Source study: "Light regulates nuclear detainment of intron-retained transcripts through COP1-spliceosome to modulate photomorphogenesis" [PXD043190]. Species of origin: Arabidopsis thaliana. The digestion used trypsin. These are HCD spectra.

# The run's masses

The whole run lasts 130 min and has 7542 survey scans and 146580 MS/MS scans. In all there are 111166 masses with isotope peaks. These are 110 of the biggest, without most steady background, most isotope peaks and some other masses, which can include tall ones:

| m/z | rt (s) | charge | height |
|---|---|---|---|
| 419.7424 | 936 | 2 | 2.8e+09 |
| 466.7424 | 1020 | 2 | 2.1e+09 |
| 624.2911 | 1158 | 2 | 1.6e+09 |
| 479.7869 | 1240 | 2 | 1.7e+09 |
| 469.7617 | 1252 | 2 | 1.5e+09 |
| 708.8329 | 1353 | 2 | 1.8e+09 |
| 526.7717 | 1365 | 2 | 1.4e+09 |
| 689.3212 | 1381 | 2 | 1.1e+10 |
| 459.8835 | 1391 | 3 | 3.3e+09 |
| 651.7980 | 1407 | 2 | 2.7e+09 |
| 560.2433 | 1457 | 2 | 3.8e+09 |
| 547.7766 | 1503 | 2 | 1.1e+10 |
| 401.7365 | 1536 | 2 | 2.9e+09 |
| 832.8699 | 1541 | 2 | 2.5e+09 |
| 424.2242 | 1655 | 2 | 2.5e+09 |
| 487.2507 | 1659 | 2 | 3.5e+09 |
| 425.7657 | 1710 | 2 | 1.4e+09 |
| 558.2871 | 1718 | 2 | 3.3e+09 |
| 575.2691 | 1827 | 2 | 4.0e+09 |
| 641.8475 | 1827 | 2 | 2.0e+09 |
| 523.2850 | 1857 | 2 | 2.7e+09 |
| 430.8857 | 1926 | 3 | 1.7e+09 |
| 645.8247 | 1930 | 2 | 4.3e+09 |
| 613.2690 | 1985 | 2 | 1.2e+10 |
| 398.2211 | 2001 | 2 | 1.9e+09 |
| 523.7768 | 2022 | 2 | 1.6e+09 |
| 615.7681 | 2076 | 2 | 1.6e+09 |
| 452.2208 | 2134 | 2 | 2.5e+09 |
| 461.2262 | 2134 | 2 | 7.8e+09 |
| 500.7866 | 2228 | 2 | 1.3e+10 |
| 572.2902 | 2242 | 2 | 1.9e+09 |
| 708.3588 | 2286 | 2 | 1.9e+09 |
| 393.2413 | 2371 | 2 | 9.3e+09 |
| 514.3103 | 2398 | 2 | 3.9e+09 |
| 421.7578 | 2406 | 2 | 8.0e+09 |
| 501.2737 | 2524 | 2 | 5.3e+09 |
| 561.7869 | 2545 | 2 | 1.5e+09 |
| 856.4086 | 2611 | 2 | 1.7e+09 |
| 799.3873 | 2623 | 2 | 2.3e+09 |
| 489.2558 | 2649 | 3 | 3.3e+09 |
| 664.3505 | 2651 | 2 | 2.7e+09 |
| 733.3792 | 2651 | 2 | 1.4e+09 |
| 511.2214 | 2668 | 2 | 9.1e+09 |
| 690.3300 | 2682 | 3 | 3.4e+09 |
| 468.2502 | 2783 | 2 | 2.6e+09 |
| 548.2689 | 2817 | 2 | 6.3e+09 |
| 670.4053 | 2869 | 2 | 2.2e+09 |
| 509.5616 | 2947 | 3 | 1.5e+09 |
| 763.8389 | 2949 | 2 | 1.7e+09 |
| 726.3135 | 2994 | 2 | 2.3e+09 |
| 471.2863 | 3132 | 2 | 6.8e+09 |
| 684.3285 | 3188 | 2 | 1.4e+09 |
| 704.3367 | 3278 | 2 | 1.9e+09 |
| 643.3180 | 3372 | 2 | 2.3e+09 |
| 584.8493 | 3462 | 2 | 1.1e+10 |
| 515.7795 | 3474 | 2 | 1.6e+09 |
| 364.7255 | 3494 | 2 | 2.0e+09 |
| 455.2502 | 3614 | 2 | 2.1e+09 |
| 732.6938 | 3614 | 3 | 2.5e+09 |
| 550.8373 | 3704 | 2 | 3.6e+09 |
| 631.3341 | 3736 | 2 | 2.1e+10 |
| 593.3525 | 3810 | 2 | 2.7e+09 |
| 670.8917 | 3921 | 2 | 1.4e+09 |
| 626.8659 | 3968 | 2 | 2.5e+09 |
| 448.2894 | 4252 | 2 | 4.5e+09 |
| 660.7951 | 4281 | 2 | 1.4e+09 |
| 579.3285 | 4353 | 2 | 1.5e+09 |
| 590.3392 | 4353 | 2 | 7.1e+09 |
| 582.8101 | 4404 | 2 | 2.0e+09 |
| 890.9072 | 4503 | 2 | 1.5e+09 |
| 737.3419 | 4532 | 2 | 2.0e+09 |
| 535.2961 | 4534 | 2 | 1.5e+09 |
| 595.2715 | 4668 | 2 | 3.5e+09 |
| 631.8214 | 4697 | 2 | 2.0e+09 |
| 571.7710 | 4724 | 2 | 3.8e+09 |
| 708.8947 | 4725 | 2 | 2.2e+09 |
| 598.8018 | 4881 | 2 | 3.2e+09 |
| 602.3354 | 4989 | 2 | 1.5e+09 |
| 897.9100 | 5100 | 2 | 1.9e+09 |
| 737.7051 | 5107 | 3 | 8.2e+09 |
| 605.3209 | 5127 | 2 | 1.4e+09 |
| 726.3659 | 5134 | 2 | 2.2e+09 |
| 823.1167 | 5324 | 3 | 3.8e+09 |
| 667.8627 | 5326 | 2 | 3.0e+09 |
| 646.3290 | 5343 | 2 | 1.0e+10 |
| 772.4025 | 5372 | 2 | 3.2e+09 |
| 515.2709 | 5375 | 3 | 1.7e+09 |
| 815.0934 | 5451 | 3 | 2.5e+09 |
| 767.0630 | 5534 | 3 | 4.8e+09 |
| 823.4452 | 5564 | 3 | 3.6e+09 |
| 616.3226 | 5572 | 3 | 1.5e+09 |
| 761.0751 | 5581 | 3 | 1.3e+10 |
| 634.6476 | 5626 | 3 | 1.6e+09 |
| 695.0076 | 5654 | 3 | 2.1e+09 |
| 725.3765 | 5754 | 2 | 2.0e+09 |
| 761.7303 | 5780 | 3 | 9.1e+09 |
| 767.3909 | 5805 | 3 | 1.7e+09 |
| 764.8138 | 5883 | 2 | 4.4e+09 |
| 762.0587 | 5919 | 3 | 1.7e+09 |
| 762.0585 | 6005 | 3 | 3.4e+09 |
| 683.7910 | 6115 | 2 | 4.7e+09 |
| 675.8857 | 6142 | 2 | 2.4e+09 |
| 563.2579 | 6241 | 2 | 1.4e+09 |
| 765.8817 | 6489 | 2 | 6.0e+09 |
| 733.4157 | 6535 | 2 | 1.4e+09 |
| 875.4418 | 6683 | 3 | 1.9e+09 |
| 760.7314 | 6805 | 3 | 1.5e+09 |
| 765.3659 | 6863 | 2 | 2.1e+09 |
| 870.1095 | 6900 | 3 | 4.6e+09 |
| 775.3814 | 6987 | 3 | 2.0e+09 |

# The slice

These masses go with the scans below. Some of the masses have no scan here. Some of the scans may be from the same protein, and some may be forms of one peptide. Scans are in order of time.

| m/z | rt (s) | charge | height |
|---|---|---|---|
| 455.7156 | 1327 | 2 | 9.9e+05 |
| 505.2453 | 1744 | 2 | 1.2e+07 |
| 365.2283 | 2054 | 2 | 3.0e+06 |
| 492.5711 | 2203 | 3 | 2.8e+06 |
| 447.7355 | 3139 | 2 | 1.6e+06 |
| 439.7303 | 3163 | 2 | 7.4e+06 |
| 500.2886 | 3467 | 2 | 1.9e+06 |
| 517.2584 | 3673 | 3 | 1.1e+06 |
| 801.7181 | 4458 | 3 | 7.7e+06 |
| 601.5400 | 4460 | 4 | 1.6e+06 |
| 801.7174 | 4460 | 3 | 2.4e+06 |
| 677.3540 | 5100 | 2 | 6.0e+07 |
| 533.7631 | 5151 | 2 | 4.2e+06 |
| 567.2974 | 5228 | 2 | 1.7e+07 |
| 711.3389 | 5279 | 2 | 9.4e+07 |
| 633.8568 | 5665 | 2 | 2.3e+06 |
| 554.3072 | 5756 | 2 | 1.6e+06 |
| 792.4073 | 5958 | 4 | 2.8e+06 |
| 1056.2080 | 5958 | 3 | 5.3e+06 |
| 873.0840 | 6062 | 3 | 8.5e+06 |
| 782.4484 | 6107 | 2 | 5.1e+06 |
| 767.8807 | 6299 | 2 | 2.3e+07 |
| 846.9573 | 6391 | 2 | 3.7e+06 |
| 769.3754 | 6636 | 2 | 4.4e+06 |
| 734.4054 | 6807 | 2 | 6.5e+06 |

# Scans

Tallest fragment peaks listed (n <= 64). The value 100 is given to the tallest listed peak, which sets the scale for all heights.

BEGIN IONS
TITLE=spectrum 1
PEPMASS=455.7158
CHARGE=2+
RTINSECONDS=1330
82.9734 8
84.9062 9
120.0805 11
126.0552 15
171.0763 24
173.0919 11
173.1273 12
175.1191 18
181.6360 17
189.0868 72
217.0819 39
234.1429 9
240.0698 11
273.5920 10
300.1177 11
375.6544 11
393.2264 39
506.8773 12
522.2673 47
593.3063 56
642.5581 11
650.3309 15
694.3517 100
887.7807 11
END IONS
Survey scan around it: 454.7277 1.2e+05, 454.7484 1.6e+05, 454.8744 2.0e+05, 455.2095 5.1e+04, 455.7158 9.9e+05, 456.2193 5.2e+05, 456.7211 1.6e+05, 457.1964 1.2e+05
Ions assigned:
* 120.08 = imm F
* 173.09 = int TA
* 175.12 = y1
* 189.09 = a2
* 217.08 = b2
* 300.12 = b3-H2O
* 393.23 = y3
* 522.27 = y4
* 593.31 = y5
* 694.35 = y6
Putative peptide: SETAEFAR
Reliability: 0.99

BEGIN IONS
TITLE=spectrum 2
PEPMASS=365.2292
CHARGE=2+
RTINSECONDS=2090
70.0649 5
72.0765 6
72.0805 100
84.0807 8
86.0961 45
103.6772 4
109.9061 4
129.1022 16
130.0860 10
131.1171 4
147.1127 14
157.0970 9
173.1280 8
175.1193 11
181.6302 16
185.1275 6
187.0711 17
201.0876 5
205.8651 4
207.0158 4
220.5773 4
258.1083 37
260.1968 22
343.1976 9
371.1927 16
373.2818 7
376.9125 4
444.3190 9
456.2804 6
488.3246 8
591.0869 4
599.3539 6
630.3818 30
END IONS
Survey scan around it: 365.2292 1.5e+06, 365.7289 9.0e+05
Ions assigned: no assignments
Putative peptide: none found

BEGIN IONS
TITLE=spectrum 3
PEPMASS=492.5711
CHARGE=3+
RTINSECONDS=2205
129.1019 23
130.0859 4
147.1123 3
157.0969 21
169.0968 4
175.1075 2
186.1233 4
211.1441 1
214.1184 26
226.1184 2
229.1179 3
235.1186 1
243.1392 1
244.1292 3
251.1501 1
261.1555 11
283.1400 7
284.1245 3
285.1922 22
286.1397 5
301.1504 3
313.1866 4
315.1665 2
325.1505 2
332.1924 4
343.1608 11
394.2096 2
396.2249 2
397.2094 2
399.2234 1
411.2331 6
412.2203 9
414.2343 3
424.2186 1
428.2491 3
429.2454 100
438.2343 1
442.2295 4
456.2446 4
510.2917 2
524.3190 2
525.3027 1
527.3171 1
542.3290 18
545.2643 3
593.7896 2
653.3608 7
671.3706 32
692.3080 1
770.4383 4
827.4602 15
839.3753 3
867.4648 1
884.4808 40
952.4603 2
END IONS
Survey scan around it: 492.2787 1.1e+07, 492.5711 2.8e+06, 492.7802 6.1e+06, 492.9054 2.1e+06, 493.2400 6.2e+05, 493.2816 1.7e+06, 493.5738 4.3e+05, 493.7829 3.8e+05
Ions assigned:
* 129.10 = y1-H2O
* 130.09 = y1-NH3
* 147.11 = y1
* 175.11 = a2
* 545.26 = y9(2+)
* 593.79 = y10(2+)
* 692.31 = y6
* 839.38 = y7
* 952.46 = y8
Putative peptide: TTSPHLFSEEAEK
Reliability: 0.90

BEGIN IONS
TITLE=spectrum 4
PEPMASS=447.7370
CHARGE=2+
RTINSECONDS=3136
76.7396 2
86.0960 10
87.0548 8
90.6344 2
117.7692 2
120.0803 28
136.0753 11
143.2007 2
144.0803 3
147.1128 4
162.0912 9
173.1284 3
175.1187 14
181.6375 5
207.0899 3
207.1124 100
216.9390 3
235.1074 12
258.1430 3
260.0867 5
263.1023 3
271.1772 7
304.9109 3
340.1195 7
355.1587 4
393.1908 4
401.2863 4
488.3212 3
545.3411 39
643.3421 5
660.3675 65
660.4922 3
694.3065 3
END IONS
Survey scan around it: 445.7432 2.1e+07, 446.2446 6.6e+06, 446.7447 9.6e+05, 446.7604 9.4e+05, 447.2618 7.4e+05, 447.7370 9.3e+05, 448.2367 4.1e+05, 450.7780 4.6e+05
Ions assigned:
* 86.10 = imm L/I
* 120.08 = imm F
* 175.12 = y1
* 207.11 = a2
* 235.11 = b2
* 258.14 = int GSI
* 260.09 = int DGS
* 263.10 = int FD
* 271.18 = y2-NH3
* 401.29 = y3
* 488.32 = y4
* 545.34 = y5
* 643.34 = y6-NH3
* 660.37 = y6
Putative peptide: SFDGSILR
Reliability: 0.99

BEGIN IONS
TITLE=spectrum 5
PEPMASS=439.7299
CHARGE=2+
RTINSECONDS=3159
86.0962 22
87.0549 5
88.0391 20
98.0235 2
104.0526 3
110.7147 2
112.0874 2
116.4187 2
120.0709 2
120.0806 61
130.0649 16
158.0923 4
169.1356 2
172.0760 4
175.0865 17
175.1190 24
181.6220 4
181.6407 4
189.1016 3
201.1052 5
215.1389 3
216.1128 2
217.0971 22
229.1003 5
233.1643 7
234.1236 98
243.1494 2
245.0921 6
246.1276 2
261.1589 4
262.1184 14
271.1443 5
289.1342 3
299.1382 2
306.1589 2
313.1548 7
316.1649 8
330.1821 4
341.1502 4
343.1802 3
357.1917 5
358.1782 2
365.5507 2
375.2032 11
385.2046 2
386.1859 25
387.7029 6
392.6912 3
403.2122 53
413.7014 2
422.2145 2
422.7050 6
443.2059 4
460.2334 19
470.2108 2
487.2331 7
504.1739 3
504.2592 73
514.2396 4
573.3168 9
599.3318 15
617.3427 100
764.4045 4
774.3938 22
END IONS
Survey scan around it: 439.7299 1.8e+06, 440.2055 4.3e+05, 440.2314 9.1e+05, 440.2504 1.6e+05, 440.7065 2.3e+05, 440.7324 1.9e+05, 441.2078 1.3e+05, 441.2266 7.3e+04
Ions assigned:
* 86.10 = imm L/I
* 87.05 = a1
* 104.05 = imm M
* 112.09 = imm R-NH3
* 120.08 = imm F
* 158.09 = y1-NH3
* 175.12 = y1
* 201.11 = int PM-CO
* 215.14 = int LT
* 229.10 = int PM
* 233.16 = int FL-CO
* 234.12 = a2
* 245.09 = b2-NH3
* 261.16 = int FL
* 262.12 = b2
* 289.13 = y2-NH3
* 306.16 = y2
* 357.19 = b3-H2O
* 358.18 = b3-NH3
* 375.20 = b3
* 386.19 = y3-NH3
* 403.21 = y3
* 487.23 = y4-NH3
* 504.26 = y4
* 599.33 = y5-H2O
* 617.34 = y5
* 764.40 = y6
Putative peptide: NFLTPMR
Reliability: 0.99

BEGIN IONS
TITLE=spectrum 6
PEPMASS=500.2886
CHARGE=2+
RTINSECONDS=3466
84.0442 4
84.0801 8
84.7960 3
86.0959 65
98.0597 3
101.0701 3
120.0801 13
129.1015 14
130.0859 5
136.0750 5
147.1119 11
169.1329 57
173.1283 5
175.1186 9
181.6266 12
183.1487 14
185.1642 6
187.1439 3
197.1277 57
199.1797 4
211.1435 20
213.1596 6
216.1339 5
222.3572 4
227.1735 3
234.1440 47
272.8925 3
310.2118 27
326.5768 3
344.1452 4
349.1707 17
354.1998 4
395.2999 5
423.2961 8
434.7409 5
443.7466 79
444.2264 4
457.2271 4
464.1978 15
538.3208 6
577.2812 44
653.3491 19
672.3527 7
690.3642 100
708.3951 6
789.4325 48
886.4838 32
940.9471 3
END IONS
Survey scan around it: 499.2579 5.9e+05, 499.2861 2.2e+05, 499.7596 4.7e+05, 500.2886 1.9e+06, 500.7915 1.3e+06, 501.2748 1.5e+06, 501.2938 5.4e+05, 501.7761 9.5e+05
Ions assigned:
* 84.08 = imm K-NH3
* 86.10 = imm L/I
* 129.10 = y1-H2O
* 130.09 = y1-NH3
* 147.11 = y1
* 169.13 = int PV-CO
* 183.15 = a2
* 185.16 = int VI-CO
* 197.13 = int PV
* 199.18 = int IL-CO
* 211.14 = b2
* 213.16 = int VI
* 216.13 = y2-H2O
* 227.17 = int IL
* 234.14 = y2
* 310.21 = b3
* 344.15 = int LDD
* 349.17 = y3
* 395.30 = a4
* 423.30 = b4
* 434.74 = y8-H2O(2+)
* 443.75 = y8(2+)
* 457.23 = int ILDD
* 464.20 = y4
* 538.32 = int PVILD
* 577.28 = y5
* 653.35 = int PVILDD
* 672.35 = y6-H2O
* 690.36 = y6
* 789.43 = y7
* 886.48 = y8
Putative peptide: IPVILDDSK
Reliability: 0.99

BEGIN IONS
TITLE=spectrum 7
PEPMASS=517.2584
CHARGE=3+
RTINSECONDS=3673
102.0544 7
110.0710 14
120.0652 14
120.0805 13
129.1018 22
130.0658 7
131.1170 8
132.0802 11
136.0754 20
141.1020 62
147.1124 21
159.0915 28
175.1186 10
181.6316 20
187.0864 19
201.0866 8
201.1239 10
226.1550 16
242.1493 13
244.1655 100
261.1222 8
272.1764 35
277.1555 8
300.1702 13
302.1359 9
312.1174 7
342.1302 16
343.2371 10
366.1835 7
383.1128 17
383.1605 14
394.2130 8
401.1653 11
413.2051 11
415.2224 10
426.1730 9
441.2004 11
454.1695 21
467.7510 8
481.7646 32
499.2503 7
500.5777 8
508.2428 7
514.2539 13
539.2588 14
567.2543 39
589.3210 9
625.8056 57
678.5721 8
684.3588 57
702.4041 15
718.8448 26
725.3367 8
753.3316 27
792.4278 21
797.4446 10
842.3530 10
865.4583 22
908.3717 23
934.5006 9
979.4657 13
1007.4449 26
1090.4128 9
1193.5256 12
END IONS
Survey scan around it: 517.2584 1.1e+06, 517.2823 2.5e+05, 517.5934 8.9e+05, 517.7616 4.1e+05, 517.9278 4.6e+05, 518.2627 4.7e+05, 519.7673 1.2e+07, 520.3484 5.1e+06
Ions assigned:
* 102.05 = imm E
* 110.07 = imm H
* 129.10 = y1-H2O
* 147.11 = y1
* 159.09 = imm W
* 226.16 = y2-H2O
* 244.17 = y2
* 272.18 = a2
* 300.17 = b2
* 342.13 = int PED
* 343.24 = y3
* 441.20 = int PEDV
* 454.17 = int SNDH
* 467.75 = y8(2+)
* 625.81 = y11(2+)
* 684.36 = y6
* 718.84 = y12(2+)
* 725.34 = a6
* 753.33 = b6
* 797.44 = y7
* 934.50 = y8
Putative peptide: LWSNDHLPEDVPK
Reliability: 0.99

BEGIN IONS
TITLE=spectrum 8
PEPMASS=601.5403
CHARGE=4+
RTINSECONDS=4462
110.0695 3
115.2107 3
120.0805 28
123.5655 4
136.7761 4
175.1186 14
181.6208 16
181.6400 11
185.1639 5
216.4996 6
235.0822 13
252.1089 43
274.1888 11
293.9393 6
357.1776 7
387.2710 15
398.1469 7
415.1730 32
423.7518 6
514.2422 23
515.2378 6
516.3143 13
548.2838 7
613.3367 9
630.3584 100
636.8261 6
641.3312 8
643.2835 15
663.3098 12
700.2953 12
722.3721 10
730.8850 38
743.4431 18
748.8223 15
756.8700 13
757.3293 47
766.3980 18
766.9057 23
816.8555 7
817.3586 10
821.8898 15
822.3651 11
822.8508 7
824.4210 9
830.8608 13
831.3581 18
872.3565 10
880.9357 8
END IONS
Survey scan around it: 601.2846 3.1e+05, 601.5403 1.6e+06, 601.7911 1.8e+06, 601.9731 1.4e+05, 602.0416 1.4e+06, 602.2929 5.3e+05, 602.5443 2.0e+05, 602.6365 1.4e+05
Ions assigned:
* 110.07 = imm H
* 120.08 = imm F
* 175.12 = y1
* 235.08 = b2-NH3
* 252.11 = b2
* 274.19 = y2
* 357.18 = int INE
* 387.27 = y3
* 398.15 = b3-NH3
* 415.17 = b3
* 514.24 = b4
* 516.31 = y4
* 613.34 = y5-NH3
* 630.36 = y5
* 643.28 = b5
* 700.30 = b6
* 722.37 = y12-NH3(2+)
* 730.89 = y12(2+)
* 743.44 = y6
* 748.82 = b14-NH3(2+)
* 757.33 = b7
* 766.40 = y13(2+)
* 766.91 = y13(2+) 13C
* 830.86 = b15(2+)
* 831.36 = b15(2+) 13C
* 872.36 = b8
* 880.94 = y16(2+)
Putative peptide: NHYVEGGDAGNRENFINELVR
Reliability: 0.99

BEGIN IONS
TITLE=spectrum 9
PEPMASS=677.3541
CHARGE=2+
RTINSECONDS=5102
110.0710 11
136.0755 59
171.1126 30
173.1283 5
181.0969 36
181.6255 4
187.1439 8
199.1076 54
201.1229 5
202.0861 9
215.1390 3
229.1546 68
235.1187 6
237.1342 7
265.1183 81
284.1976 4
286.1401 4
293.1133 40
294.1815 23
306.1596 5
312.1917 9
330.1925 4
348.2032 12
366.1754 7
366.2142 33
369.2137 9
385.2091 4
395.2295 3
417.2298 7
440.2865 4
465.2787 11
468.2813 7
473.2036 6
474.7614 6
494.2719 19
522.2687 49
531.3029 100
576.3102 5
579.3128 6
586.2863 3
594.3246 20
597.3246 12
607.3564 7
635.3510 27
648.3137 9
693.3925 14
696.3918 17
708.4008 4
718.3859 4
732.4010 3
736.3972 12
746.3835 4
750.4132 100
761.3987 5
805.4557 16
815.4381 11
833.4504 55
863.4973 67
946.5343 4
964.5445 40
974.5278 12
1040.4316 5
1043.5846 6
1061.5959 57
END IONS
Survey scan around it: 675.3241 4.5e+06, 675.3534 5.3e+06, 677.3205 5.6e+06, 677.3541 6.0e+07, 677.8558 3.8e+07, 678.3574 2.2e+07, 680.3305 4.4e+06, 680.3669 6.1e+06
Ions assigned:
* 110.07 = imm H
* 136.08 = imm Y
* 171.11 = int IG
* 181.10 = int PT-H2O
* 187.14 = int TI-CO
* 199.11 = int PT
* 215.14 = int TI
* 229.15 = y2
* 235.12 = int HP
* 237.13 = int VH
* 265.12 = a2
* 286.14 = int GVE
* 293.11 = b2
* 294.18 = int PTI-H2O
* 312.19 = int PTI
* 348.20 = y3-H2O
* 366.18 = int EVH
* 366.21 = y3
* 369.21 = int PTIG
* 385.21 = int GVEV
* 465.28 = y4
* 468.28 = int PTIGV
* 473.20 = b4-H2O
* 531.30 = y10(2+)
* 576.31 = y5-H2O
* 586.29 = b5-H2O
* 594.32 = y5
* 597.32 = int PTIGVE
* 693.39 = y6
* 732.40 = y7-H2O
* 750.41 = y7
* 863.50 = y8
* 946.53 = y9-H2O
* 964.54 = y9
* 1043.58 = y10-H2O
* 1061.60 = y10
Putative peptide: YEPTIGVEVHPL
Reliability: 0.99

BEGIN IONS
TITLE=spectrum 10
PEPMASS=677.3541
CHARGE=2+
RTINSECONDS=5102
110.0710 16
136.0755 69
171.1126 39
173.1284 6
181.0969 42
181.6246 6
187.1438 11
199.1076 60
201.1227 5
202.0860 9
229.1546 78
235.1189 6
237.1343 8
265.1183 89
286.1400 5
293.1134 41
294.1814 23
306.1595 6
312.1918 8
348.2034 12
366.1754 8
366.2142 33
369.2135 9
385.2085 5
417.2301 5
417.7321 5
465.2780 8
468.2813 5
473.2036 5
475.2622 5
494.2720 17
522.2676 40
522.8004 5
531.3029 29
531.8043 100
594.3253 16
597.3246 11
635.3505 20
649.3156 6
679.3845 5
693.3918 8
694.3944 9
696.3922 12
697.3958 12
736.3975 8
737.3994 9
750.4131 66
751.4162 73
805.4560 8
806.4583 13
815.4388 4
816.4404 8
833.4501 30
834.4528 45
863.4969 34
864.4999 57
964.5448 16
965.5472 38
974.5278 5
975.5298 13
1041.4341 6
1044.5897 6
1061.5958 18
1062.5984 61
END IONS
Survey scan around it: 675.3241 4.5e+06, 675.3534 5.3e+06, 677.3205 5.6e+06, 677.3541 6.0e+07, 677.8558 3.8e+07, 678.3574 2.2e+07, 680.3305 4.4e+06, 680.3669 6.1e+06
Same precursor as scan 9 and at about the same time. Shared peaks include that scan's y4, y5, y6, y7, y8, y9, y10 and y10(2+).
Ions assigned:
* 110.07 = imm H
* 136.08 = imm Y
* 229.15 = y2
* 265.12 = a2
* 286.14 = int GVE
* 293.11 = b2
* 294.18 = int PTI-H2O
* 312.19 = int PTI
* 348.20 = y3-H2O
* 366.18 = int EVH
* 366.21 = y3
* 369.21 = int PTIG
* 385.21 = int GVEV
* 465.28 = y4
* 468.28 = int PTIGV
* 473.20 = b4-H2O
* 531.30 = y10(2+)
* 594.33 = y5
* 597.32 = int PTIGVE
* 693.39 = y6
* 750.41 = y7
* 863.50 = y8
* 964.54 = y9
* 1061.60 = y10
Putative peptide: YEPTIGVEVHPL
Reliability: 0.99

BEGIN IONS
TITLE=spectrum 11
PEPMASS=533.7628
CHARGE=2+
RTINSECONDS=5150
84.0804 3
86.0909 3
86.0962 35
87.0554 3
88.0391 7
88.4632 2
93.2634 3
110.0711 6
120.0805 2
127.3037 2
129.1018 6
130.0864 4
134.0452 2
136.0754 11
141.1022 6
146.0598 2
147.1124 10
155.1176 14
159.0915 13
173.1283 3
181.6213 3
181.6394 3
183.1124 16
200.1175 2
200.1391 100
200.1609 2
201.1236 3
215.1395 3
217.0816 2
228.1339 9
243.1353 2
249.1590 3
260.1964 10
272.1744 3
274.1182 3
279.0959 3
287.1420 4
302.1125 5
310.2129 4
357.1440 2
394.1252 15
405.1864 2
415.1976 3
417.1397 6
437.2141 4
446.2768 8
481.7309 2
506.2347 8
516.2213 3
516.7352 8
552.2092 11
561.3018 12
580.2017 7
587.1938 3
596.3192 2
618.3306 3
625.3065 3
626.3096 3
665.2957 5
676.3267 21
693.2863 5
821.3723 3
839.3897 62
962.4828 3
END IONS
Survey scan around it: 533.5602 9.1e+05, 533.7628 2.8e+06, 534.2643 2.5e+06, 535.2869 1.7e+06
Ions assigned:
* 84.08 = imm K-NH3
* 86.10 = imm L/I
* 87.06 = a1
* 88.04 = imm D
* 129.10 = y1-H2O
* 130.09 = y1-NH3
* 136.08 = imm Y
* 147.11 = y1
* 159.09 = imm W
* 200.14 = a2
* 228.13 = b2
* 260.20 = y2
* 274.12 = int DW-CO
* 279.10 = int YD
* 302.11 = int DW
* 394.13 = int YDD
* 415.20 = int DWL
* 417.14 = int DDW
* 446.28 = y3
* 561.30 = y4
* 580.20 = int YDDW
* 676.33 = y5
* 839.39 = y6
Putative peptide: NIYDDWLK
Reliability: 0.99

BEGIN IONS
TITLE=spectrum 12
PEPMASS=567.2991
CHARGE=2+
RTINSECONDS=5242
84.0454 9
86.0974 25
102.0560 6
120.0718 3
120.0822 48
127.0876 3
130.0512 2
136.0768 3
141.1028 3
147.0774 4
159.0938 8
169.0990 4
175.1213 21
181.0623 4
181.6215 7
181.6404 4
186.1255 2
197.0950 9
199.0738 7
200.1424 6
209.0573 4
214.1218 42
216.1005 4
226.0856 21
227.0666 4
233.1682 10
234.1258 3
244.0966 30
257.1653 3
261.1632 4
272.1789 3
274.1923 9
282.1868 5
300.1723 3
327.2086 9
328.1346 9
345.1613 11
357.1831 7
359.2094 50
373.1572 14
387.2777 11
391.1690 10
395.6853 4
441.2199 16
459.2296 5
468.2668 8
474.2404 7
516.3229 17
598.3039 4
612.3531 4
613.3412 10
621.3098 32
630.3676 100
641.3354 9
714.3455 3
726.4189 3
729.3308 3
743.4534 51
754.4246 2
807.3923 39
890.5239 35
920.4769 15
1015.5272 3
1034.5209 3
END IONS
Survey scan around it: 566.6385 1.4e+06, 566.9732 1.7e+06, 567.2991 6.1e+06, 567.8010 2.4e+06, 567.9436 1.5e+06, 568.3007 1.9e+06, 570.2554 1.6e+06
Against scan 8, the neutral mass is about 1269.55 Da lighter. The peaks in common include scan 8's y1, y2, y3, y4, y5 and y6.
Ions assigned:
* 84.05 = imm E-H2O
* 86.10 = imm L/I
* 102.06 = a1
* 120.08 = imm F
* 175.12 = y1
* 216.10 = a2
* 226.09 = b2-H2O
* 233.17 = int FI-CO
* 244.10 = b2
* 257.17 = y2-NH3
* 261.16 = int FI
* 274.19 = y2
* 357.18 = int INE
* 373.16 = b3-H2O
* 387.28 = y3
* 391.17 = b3
* 516.32 = y4
* 612.35 = y5-H2O
* 613.34 = y5-NH3
* 630.37 = y5
* 729.33 = b6-H2O
* 743.45 = y6
* 890.52 = y7
Putative peptide: ENFINELVR
Reliability: 0.99

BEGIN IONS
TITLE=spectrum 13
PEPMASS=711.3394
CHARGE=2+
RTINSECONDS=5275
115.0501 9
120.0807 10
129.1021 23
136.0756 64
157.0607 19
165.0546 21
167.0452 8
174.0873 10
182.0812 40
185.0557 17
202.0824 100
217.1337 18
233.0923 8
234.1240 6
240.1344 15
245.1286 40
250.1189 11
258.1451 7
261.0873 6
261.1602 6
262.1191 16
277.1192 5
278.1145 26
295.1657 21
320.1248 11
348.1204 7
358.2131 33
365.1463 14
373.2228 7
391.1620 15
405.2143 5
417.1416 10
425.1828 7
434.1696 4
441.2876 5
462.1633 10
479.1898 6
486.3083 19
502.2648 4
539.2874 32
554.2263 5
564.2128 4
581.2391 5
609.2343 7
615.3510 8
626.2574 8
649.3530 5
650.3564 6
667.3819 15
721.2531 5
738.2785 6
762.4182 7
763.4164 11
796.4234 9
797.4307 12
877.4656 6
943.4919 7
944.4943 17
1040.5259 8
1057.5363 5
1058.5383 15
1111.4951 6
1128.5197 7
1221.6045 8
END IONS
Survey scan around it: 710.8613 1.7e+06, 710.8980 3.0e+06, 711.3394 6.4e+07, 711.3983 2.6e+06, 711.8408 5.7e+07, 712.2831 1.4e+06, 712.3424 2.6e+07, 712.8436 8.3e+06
Ions assigned:
* 120.08 = imm F
* 136.08 = imm Y
* 174.09 = a2
* 182.08 = y1
* 185.06 = b2-NH3
* 202.08 = b2
* 217.13 = int PF-CO
* 234.12 = int NF-CO
* 240.13 = int EK-H2O
* 245.13 = int PF
* 250.12 = int NY-CO
* 258.15 = int EK
* 261.16 = int FL
* 262.12 = int NF
* 277.12 = int FE
* 278.11 = int NY
* 295.17 = y2
* 348.12 = b3-NH3
* 358.21 = int PFL
* 365.15 = b3
* 373.22 = int KPF
* 391.16 = int NFE
* 405.21 = int FEK
* 425.18 = int YNF
* 462.16 = b4-NH3
* 479.19 = b4
* 486.31 = int KPFL
* 502.26 = int FEKP
* 539.29 = y4
* 554.23 = int YNFE
* 609.23 = b5-NH3
* 626.26 = b5
* 650.36 = y5-NH3
* 667.38 = y5
* 738.28 = b6-NH3
* 796.42 = y6
* 943.49 = y7
* 1057.54 = y8
Putative peptide: SNYNFEKPFLY
Reliability: 0.99

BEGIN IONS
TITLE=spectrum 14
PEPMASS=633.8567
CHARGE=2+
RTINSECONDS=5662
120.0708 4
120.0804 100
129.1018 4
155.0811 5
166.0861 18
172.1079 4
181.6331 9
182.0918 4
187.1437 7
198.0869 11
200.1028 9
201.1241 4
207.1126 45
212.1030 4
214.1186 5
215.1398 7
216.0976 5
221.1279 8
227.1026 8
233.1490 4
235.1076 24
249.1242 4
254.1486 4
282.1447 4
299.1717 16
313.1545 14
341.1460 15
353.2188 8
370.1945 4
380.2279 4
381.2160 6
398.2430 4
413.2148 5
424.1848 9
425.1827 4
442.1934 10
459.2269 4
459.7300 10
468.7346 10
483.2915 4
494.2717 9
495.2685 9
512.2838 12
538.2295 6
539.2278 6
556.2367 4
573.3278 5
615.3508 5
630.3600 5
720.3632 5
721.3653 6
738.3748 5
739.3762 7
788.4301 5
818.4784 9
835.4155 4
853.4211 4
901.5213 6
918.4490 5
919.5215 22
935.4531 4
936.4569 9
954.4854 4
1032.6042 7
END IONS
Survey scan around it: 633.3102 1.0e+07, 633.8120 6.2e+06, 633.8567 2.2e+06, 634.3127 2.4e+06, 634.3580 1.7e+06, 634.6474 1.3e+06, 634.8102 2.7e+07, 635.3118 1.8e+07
Ions assigned:
* 120.08 = imm F
* 207.11 = a2
* 215.14 = y2-H2O
* 233.15 = y2
* 235.11 = b2
* 615.35 = y6-H2O
* 818.48 = y8
* 901.52 = y9-H2O
* 919.52 = y9
* 1032.60 = y10
Putative peptide: SFITGKPVFGTL
Reliability: 0.60
Alternatives: none of these (confidence 0.40)

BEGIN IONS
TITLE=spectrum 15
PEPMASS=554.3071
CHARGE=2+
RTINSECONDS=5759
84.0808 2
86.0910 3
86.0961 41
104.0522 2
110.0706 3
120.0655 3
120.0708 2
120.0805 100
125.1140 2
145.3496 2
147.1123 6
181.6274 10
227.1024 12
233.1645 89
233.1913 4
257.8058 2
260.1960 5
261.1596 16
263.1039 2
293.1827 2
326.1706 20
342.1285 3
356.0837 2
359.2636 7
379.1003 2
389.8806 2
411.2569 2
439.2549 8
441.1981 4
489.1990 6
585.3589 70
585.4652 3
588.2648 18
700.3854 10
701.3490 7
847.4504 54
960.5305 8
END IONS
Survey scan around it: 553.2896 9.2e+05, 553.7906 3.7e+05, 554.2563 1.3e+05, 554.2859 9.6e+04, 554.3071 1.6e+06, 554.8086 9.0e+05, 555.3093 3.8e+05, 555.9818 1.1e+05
Ions assigned:
* 84.08 = imm K-NH3
* 86.10 = imm L/I
* 120.08 = imm F
* 147.11 = y1
* 227.10 = int PE
* 233.16 = a2
* 260.20 = y2
* 261.16 = b2
* 263.10 = int FD
* 293.18 = y5(2+)
* 326.17 = int PEV
* 342.13 = int DPE
* 359.26 = y3
* 439.25 = int PEVI
* 441.20 = int DPEV
* 489.20 = int FDPE
* 585.36 = y5
* 700.39 = y6
* 847.45 = y7
* 960.53 = y8
Putative peptide: FLFDPEVIK
Reliability: 0.99

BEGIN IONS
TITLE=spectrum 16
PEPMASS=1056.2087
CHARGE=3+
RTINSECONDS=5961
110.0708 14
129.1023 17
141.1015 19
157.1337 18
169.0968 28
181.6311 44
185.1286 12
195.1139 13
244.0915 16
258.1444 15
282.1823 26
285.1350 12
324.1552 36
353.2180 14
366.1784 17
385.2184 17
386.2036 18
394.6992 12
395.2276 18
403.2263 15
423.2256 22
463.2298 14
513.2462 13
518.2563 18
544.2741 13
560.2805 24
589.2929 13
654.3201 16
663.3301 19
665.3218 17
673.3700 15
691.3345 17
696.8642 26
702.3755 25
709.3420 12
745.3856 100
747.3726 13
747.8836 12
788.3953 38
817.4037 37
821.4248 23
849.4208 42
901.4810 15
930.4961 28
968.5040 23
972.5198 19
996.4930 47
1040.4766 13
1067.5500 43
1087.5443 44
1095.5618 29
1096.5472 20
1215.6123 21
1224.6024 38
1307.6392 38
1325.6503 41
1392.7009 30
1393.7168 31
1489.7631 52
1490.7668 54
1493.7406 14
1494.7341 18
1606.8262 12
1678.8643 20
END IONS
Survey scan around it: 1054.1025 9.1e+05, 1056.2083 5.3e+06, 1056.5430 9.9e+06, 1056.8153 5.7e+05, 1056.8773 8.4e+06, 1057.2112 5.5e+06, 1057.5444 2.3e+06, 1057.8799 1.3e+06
Ions assigned:
* 110.07 = imm H
* 129.10 = y1-H2O
* 141.10 = int PA-CO
* 157.13 = a2
* 169.10 = int PA
* 185.13 = b2
* 195.11 = int PP
* 244.09 = int DQ
* 258.14 = y2-NH3
* 282.18 = int PAL
* 285.14 = int HF
* 324.16 = int PPE
* 353.22 = int PALA
* 366.18 = int EVH
* 385.22 = y3-H2O
* 386.20 = y3-NH3
* 403.23 = y3
* 423.23 = int PPEV
* 463.23 = int PEVH
* 513.25 = int HFVE
* 518.26 = y4
* 560.28 = int PPEVH
* 589.29 = y5
* 654.32 = b12-H2O(2+)
* 663.33 = b12(2+)
* 673.37 = int PPEVHI
* 696.86 = y12(2+)
* 702.38 = y6
* 745.39 = y13(2+)
* 747.37 = b14(2+)
* 817.40 = y7
* 821.42 = a8
* 849.42 = b8
* 930.50 = y8
* 996.49 = b9
* 1067.55 = y9
* 1095.56 = b10
* 1224.60 = b11
* 1307.64 = b12-H2O
* 1325.65 = b12
* 1392.70 = y12
* 1489.76 = y13
* 1490.77 = y13 13C
* 1493.74 = b14
* 1494.73 = b14 13C
* 1606.83 = b15
Putative peptide: LAGDQNLHFVETPALAPPEVHIDIADQQK
Reliability: 0.99

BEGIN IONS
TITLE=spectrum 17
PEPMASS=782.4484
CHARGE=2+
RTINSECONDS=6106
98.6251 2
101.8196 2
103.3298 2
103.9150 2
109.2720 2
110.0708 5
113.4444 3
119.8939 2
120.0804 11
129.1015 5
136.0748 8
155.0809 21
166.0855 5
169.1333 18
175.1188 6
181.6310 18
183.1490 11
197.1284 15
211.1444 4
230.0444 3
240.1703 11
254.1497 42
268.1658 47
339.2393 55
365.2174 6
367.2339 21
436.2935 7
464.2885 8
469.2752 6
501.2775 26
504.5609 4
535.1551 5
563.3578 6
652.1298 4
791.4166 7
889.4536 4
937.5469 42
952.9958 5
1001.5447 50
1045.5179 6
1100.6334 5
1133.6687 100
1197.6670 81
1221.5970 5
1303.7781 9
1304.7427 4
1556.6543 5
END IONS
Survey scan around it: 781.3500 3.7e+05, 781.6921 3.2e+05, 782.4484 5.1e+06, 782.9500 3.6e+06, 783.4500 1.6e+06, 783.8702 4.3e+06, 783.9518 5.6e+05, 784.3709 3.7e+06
Ions assigned:
* 169.13 = a2
* 175.12 = y1
* 197.13 = b2
* 254.15 = b3
* 268.17 = int PGL
* 339.24 = a4
* 365.22 = int PGLP
* 367.23 = b4
* 436.29 = a5
* 464.29 = b5
* 469.28 = y8-CH4SO(2+)
* 501.28 = y8(2+)
* 563.36 = b6
* 791.42 = y6
* 937.55 = y8-CH4SO
* 1001.54 = y8
* 1133.67 = y10-CH4SO
* 1197.67 = y10
* 1303.78 = y12-CH4SO
Putative peptide: VPGLPVPIENM(+15.99)ILR
Reliability: 0.99

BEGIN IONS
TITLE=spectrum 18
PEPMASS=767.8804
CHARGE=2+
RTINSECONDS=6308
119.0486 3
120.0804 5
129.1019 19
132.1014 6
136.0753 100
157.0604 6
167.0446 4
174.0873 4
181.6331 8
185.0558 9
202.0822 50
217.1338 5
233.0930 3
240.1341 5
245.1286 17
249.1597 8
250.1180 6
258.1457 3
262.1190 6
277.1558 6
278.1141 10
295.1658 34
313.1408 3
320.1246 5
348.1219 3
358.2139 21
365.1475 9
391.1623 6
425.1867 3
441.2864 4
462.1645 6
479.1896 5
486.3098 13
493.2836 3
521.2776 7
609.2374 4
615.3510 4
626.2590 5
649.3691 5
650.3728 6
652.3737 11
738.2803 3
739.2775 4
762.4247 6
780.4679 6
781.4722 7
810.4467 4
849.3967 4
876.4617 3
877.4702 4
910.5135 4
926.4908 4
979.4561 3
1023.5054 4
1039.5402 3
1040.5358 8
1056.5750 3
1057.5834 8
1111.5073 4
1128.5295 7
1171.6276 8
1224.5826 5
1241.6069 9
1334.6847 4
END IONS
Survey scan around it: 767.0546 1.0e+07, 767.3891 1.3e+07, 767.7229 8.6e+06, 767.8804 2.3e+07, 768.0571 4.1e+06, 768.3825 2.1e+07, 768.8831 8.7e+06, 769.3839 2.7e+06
Compared with scan 13, this peptide measures about 113.08 Da heavier. Recurring here: that scan's b2, b3, b4 and b5. Shifted by that mass: scan 13's y1 to 295.17 (y2 here), y4 to 652.37 (y5 here), y5 to 780.47 (y6 here), y7 to 1056.58 (y8 here).
Ions assigned:
* 120.08 = imm F
* 132.10 = y1
* 136.08 = imm Y
* 174.09 = a2
* 185.06 = b2-NH3
* 202.08 = b2
* 217.13 = int PF-CO
* 240.13 = int EK-H2O
* 245.13 = int PF
* 250.12 = int NY-CO
* 258.15 = int EK
* 262.12 = int NF
* 277.16 = y2-H2O
* 278.11 = int NY
* 295.17 = y2
* 348.12 = b3-NH3
* 358.21 = int PFL
* 365.15 = b3
* 391.16 = int NFE
* 462.16 = b4-NH3
* 479.19 = b4
* 486.31 = int KPFL
* 521.28 = int PFLY
* 609.24 = b5-NH3
* 626.26 = b5
* 652.37 = y5
* 738.28 = b6-NH3
* 780.47 = y6
* 1039.54 = y8-NH3
* 1056.58 = y8
Putative peptide: SNYNFEKPFLYL
Reliability: 0.99

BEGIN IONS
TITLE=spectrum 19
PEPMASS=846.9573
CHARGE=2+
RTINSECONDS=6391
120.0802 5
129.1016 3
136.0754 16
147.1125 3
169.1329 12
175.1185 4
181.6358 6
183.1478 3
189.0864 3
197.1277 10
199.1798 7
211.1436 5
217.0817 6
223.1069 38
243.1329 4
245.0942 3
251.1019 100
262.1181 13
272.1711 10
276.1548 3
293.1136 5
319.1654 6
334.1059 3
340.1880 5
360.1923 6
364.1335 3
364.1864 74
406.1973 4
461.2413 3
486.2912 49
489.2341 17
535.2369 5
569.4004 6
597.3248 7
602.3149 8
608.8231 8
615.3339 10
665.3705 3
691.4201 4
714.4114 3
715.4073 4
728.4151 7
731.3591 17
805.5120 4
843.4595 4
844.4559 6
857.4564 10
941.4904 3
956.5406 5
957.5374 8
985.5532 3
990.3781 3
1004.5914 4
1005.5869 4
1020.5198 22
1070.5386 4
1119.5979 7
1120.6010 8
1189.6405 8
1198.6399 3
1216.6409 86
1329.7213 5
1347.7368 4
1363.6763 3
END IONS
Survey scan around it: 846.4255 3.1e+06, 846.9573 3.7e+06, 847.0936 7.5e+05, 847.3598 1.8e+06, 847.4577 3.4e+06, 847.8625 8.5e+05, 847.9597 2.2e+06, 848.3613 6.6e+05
Ions assigned:
* 129.10 = y1-H2O
* 136.08 = imm Y
* 147.11 = y1
* 169.13 = int PV-CO
* 183.15 = int IP-CO
* 197.13 = int PV
* 211.14 = int IP
* 223.11 = a2
* 243.13 = int EI
* 251.10 = b2
* 276.15 = y2
* 293.11 = int YE
* 340.19 = int IEP
* 360.19 = int PVY
* 364.19 = b3
* 406.20 = int YEI
* 486.29 = y4
* 489.23 = int PVYE
* 535.24 = int YEIE
* 597.32 = y5-H2O
* 602.31 = int PVYEI
* 608.82 = y10(2+)
* 615.33 = y5
* 665.37 = y11(2+)
* 728.42 = y6
* 731.36 = int PVYEIE
* 857.46 = y7
* 1020.52 = y8
* 1119.60 = y9
* 1120.60 = y9 13C
* 1198.64 = y10-H2O
* 1216.64 = y10
* 1329.72 = y11
Putative peptide: SYLIPVYEIEPLEK
Reliability: 0.99

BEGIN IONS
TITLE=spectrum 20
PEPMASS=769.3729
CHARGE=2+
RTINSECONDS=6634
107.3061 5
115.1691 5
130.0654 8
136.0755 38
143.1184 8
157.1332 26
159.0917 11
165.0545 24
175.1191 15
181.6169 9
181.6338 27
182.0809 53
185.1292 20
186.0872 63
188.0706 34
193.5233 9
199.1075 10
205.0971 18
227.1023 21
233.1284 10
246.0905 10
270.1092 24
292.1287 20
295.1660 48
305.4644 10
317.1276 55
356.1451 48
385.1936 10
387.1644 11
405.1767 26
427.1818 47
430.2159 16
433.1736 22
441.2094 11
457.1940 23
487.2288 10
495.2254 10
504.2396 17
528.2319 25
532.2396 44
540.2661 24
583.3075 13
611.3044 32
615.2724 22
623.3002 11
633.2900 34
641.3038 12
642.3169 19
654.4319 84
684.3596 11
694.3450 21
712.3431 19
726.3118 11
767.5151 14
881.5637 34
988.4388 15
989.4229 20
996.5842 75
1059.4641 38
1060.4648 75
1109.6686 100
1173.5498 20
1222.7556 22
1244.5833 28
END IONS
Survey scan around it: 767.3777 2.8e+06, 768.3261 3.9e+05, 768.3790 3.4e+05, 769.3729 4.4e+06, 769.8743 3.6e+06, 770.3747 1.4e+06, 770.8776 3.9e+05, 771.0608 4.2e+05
Ions assigned:
* 136.08 = imm Y
* 182.08 = y1
* 270.11 = b3
* 295.17 = y2
* 356.15 = int PEE
* 405.18 = a4
* 427.18 = int PEEA
* 433.17 = b4
* 457.19 = int TPEE
* 532.24 = b5
* 540.27 = int PEEAL
* 611.30 = int PEEALA
* 615.27 = b6-H2O
* 633.29 = b6
* 988.44 = b9
* 1059.46 = b10
Putative peptide: DGPYVTPEEALAIY
Reliability: 0.99

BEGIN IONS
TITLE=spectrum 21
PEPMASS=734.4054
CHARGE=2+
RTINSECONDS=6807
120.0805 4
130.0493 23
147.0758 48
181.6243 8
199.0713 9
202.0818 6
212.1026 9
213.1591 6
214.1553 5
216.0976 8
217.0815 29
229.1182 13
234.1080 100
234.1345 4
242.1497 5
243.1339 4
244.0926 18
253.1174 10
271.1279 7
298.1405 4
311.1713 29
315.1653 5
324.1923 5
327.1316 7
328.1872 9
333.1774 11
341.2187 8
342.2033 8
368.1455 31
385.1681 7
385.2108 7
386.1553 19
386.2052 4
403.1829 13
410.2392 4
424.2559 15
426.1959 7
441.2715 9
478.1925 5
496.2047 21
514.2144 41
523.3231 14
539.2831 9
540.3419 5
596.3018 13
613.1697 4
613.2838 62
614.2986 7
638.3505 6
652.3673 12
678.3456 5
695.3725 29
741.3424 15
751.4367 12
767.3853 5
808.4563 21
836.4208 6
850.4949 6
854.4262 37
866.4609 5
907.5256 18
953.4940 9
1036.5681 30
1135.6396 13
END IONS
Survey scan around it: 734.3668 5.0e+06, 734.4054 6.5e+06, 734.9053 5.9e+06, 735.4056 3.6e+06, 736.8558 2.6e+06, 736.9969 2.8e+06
Ions assigned:
* 130.05 = y1-NH3
* 147.08 = y1
* 216.10 = y2-H2O
* 217.08 = y2-NH3
* 234.11 = y2
* 311.17 = int PNV
* 315.17 = y3-H2O
* 324.19 = int LVE-H2O
* 327.13 = int DPN
* 328.19 = int VEV
* 333.18 = y3
* 342.20 = int LVE
* 385.21 = b4
* 424.26 = int PNVL
* 426.20 = int DPNV
* 441.27 = int VLVE
* 523.32 = int PNVLV
* 596.30 = b6
* 652.37 = int PNVLVE
* 678.35 = b7-NH3
* 695.37 = b7
* 808.46 = b8
* 907.53 = b9
* 1036.57 = b10
* 1135.64 = b11
Putative peptide: VGLDPNVLVEVVSQ
Reliability: 0.99

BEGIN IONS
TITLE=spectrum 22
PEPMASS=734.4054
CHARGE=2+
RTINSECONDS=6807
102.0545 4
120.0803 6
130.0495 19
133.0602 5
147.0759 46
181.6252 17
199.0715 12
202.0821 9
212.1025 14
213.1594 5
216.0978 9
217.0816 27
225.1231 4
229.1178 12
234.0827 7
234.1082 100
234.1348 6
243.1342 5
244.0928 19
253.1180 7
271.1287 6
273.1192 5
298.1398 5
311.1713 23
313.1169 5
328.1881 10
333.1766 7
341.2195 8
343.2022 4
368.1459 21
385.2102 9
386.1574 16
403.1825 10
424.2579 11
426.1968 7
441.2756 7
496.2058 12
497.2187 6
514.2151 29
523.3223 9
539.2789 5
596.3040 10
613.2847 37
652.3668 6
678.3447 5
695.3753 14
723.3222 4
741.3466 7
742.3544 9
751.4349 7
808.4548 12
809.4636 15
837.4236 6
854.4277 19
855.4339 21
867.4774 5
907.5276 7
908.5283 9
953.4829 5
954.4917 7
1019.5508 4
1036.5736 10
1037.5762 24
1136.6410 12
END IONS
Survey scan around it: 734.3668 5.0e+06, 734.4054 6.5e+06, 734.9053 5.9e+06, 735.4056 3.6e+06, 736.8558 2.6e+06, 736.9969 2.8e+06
The same precursor as scan 21 and at about the same time. Recurring here: that scan's b6, b7, b8, b9, b10, y1, y2 and y3.
Ions assigned:
* 102.05 = imm E
* 130.05 = y1-NH3
* 147.08 = y1
* 216.10 = y2-H2O
* 217.08 = y2-NH3
* 234.11 = y2
* 311.17 = int PNV
* 328.19 = int VEV
* 333.18 = y3
* 385.21 = b4
* 424.26 = int PNVL
* 426.20 = int DPNV
* 523.32 = int PNVLV
* 596.30 = b6
* 652.37 = int PNVLVE
* 678.34 = b7-NH3
* 695.38 = b7
* 808.45 = b8
* 907.53 = b9
* 1019.55 = b10-NH3
* 1036.57 = b10
Putative peptide: VGLDPNVLVEVVSQ
Reliability: 0.99

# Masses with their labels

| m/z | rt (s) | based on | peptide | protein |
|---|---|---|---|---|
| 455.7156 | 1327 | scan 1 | SETAEFAR | CESA6 (or a close relative) |
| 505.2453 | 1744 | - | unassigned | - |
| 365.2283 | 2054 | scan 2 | unassigned | - |
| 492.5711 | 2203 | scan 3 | TTSPHLFSEEAEK | HISN7 |
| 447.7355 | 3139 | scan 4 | SFDGSILR | Protein FAM91A1 (A0A5S9WLU8) |
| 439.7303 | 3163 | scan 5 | NFLTPMR | HACL |
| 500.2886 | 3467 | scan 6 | IPVILDDSK | non-specific serine/threonine protein kinase (A0A7G2EUD6) |
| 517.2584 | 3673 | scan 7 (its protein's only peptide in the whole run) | LWSNDHLPEDVPK | AKR4C8 (rests on one peptide) |
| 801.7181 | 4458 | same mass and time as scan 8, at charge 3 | NHYVEGGDAGNRENFINELVR | RPL7C (or a close relative) |
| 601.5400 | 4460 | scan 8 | NHYVEGGDAGNRENFINELVR | RPL7C (or a close relative) |
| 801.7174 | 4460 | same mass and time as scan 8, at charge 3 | NHYVEGGDAGNRENFINELVR | RPL7C (or a close relative) |
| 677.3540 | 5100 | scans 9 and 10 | YEPTIGVEVHPL | hypothetical protein (A0A7G2FBV7) (or a close relative) |
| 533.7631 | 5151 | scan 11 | NIYDDWLK | PRP8A |
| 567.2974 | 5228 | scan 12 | ENFINELVR | RPL7C (or a close relative) |
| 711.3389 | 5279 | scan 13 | SNYNFEKPFLY | hypothetical protein (A0A7G2FBV7) (or a close relative) |
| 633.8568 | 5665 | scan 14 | SFITGKPVFGTL (uncertain) | HISN7, if the peptide is right |
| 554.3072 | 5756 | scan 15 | FLFDPEVIK | Protein FAM91A1 (A0A5S9WLU8) |
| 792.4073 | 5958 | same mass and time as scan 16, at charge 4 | LAGDQNLHFVETPALAPPEVHIDIADQQK | hypothetical protein (A0A7G2FBV7) |
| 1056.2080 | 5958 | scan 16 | LAGDQNLHFVETPALAPPEVHIDIADQQK | hypothetical protein (A0A7G2FBV7) |
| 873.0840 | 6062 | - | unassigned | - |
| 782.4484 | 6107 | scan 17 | VPGLPVPIENM(+15.99)ILR | PRP8A |
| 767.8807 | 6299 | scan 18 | SNYNFEKPFLYL | hypothetical protein (A0A7G2FBV7) (or a close relative) |
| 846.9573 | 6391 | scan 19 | SYLIPVYEIEPLEK | PRP8A |
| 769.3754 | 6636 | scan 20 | DGPYVTPEEALAIY | PRP8A |
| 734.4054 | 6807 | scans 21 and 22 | VGLDPNVLVEVVSQ | GLYR2 |

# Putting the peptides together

- Scans 4 and 15: 2 peptides of Protein FAM91A1 (C24_LOCUS3421, A0A5S9WLU8). These scans cover residues 262-270 and 966-973 of its 1054 residues.
- Scans 8 and 12: 2 peptides of Large ribosomal subunit protein uL30x (RPL7C, P60039). These scans cover residues 219-239 of its 242 residues. Each could also come from a close relative.
- Scans 9, 10, 13, 16 and 18: 4 peptides of hypothetical protein (AT9943_LOCUS19623, A0A7G2FBV7). These scans cover residues 441-452, 555-566 and 570-598 of its 620 residues. 3 of the peptides could also come from a close relative.
- Scans 11, 17, 19 and 20: 4 peptides of Pre-mRNA-processing-splicing factor 8A (PRP8A, Q9SSD2). These scans cover residues 751-764, 820-833, 926-939 and 1942-1949 of its 2359 residues.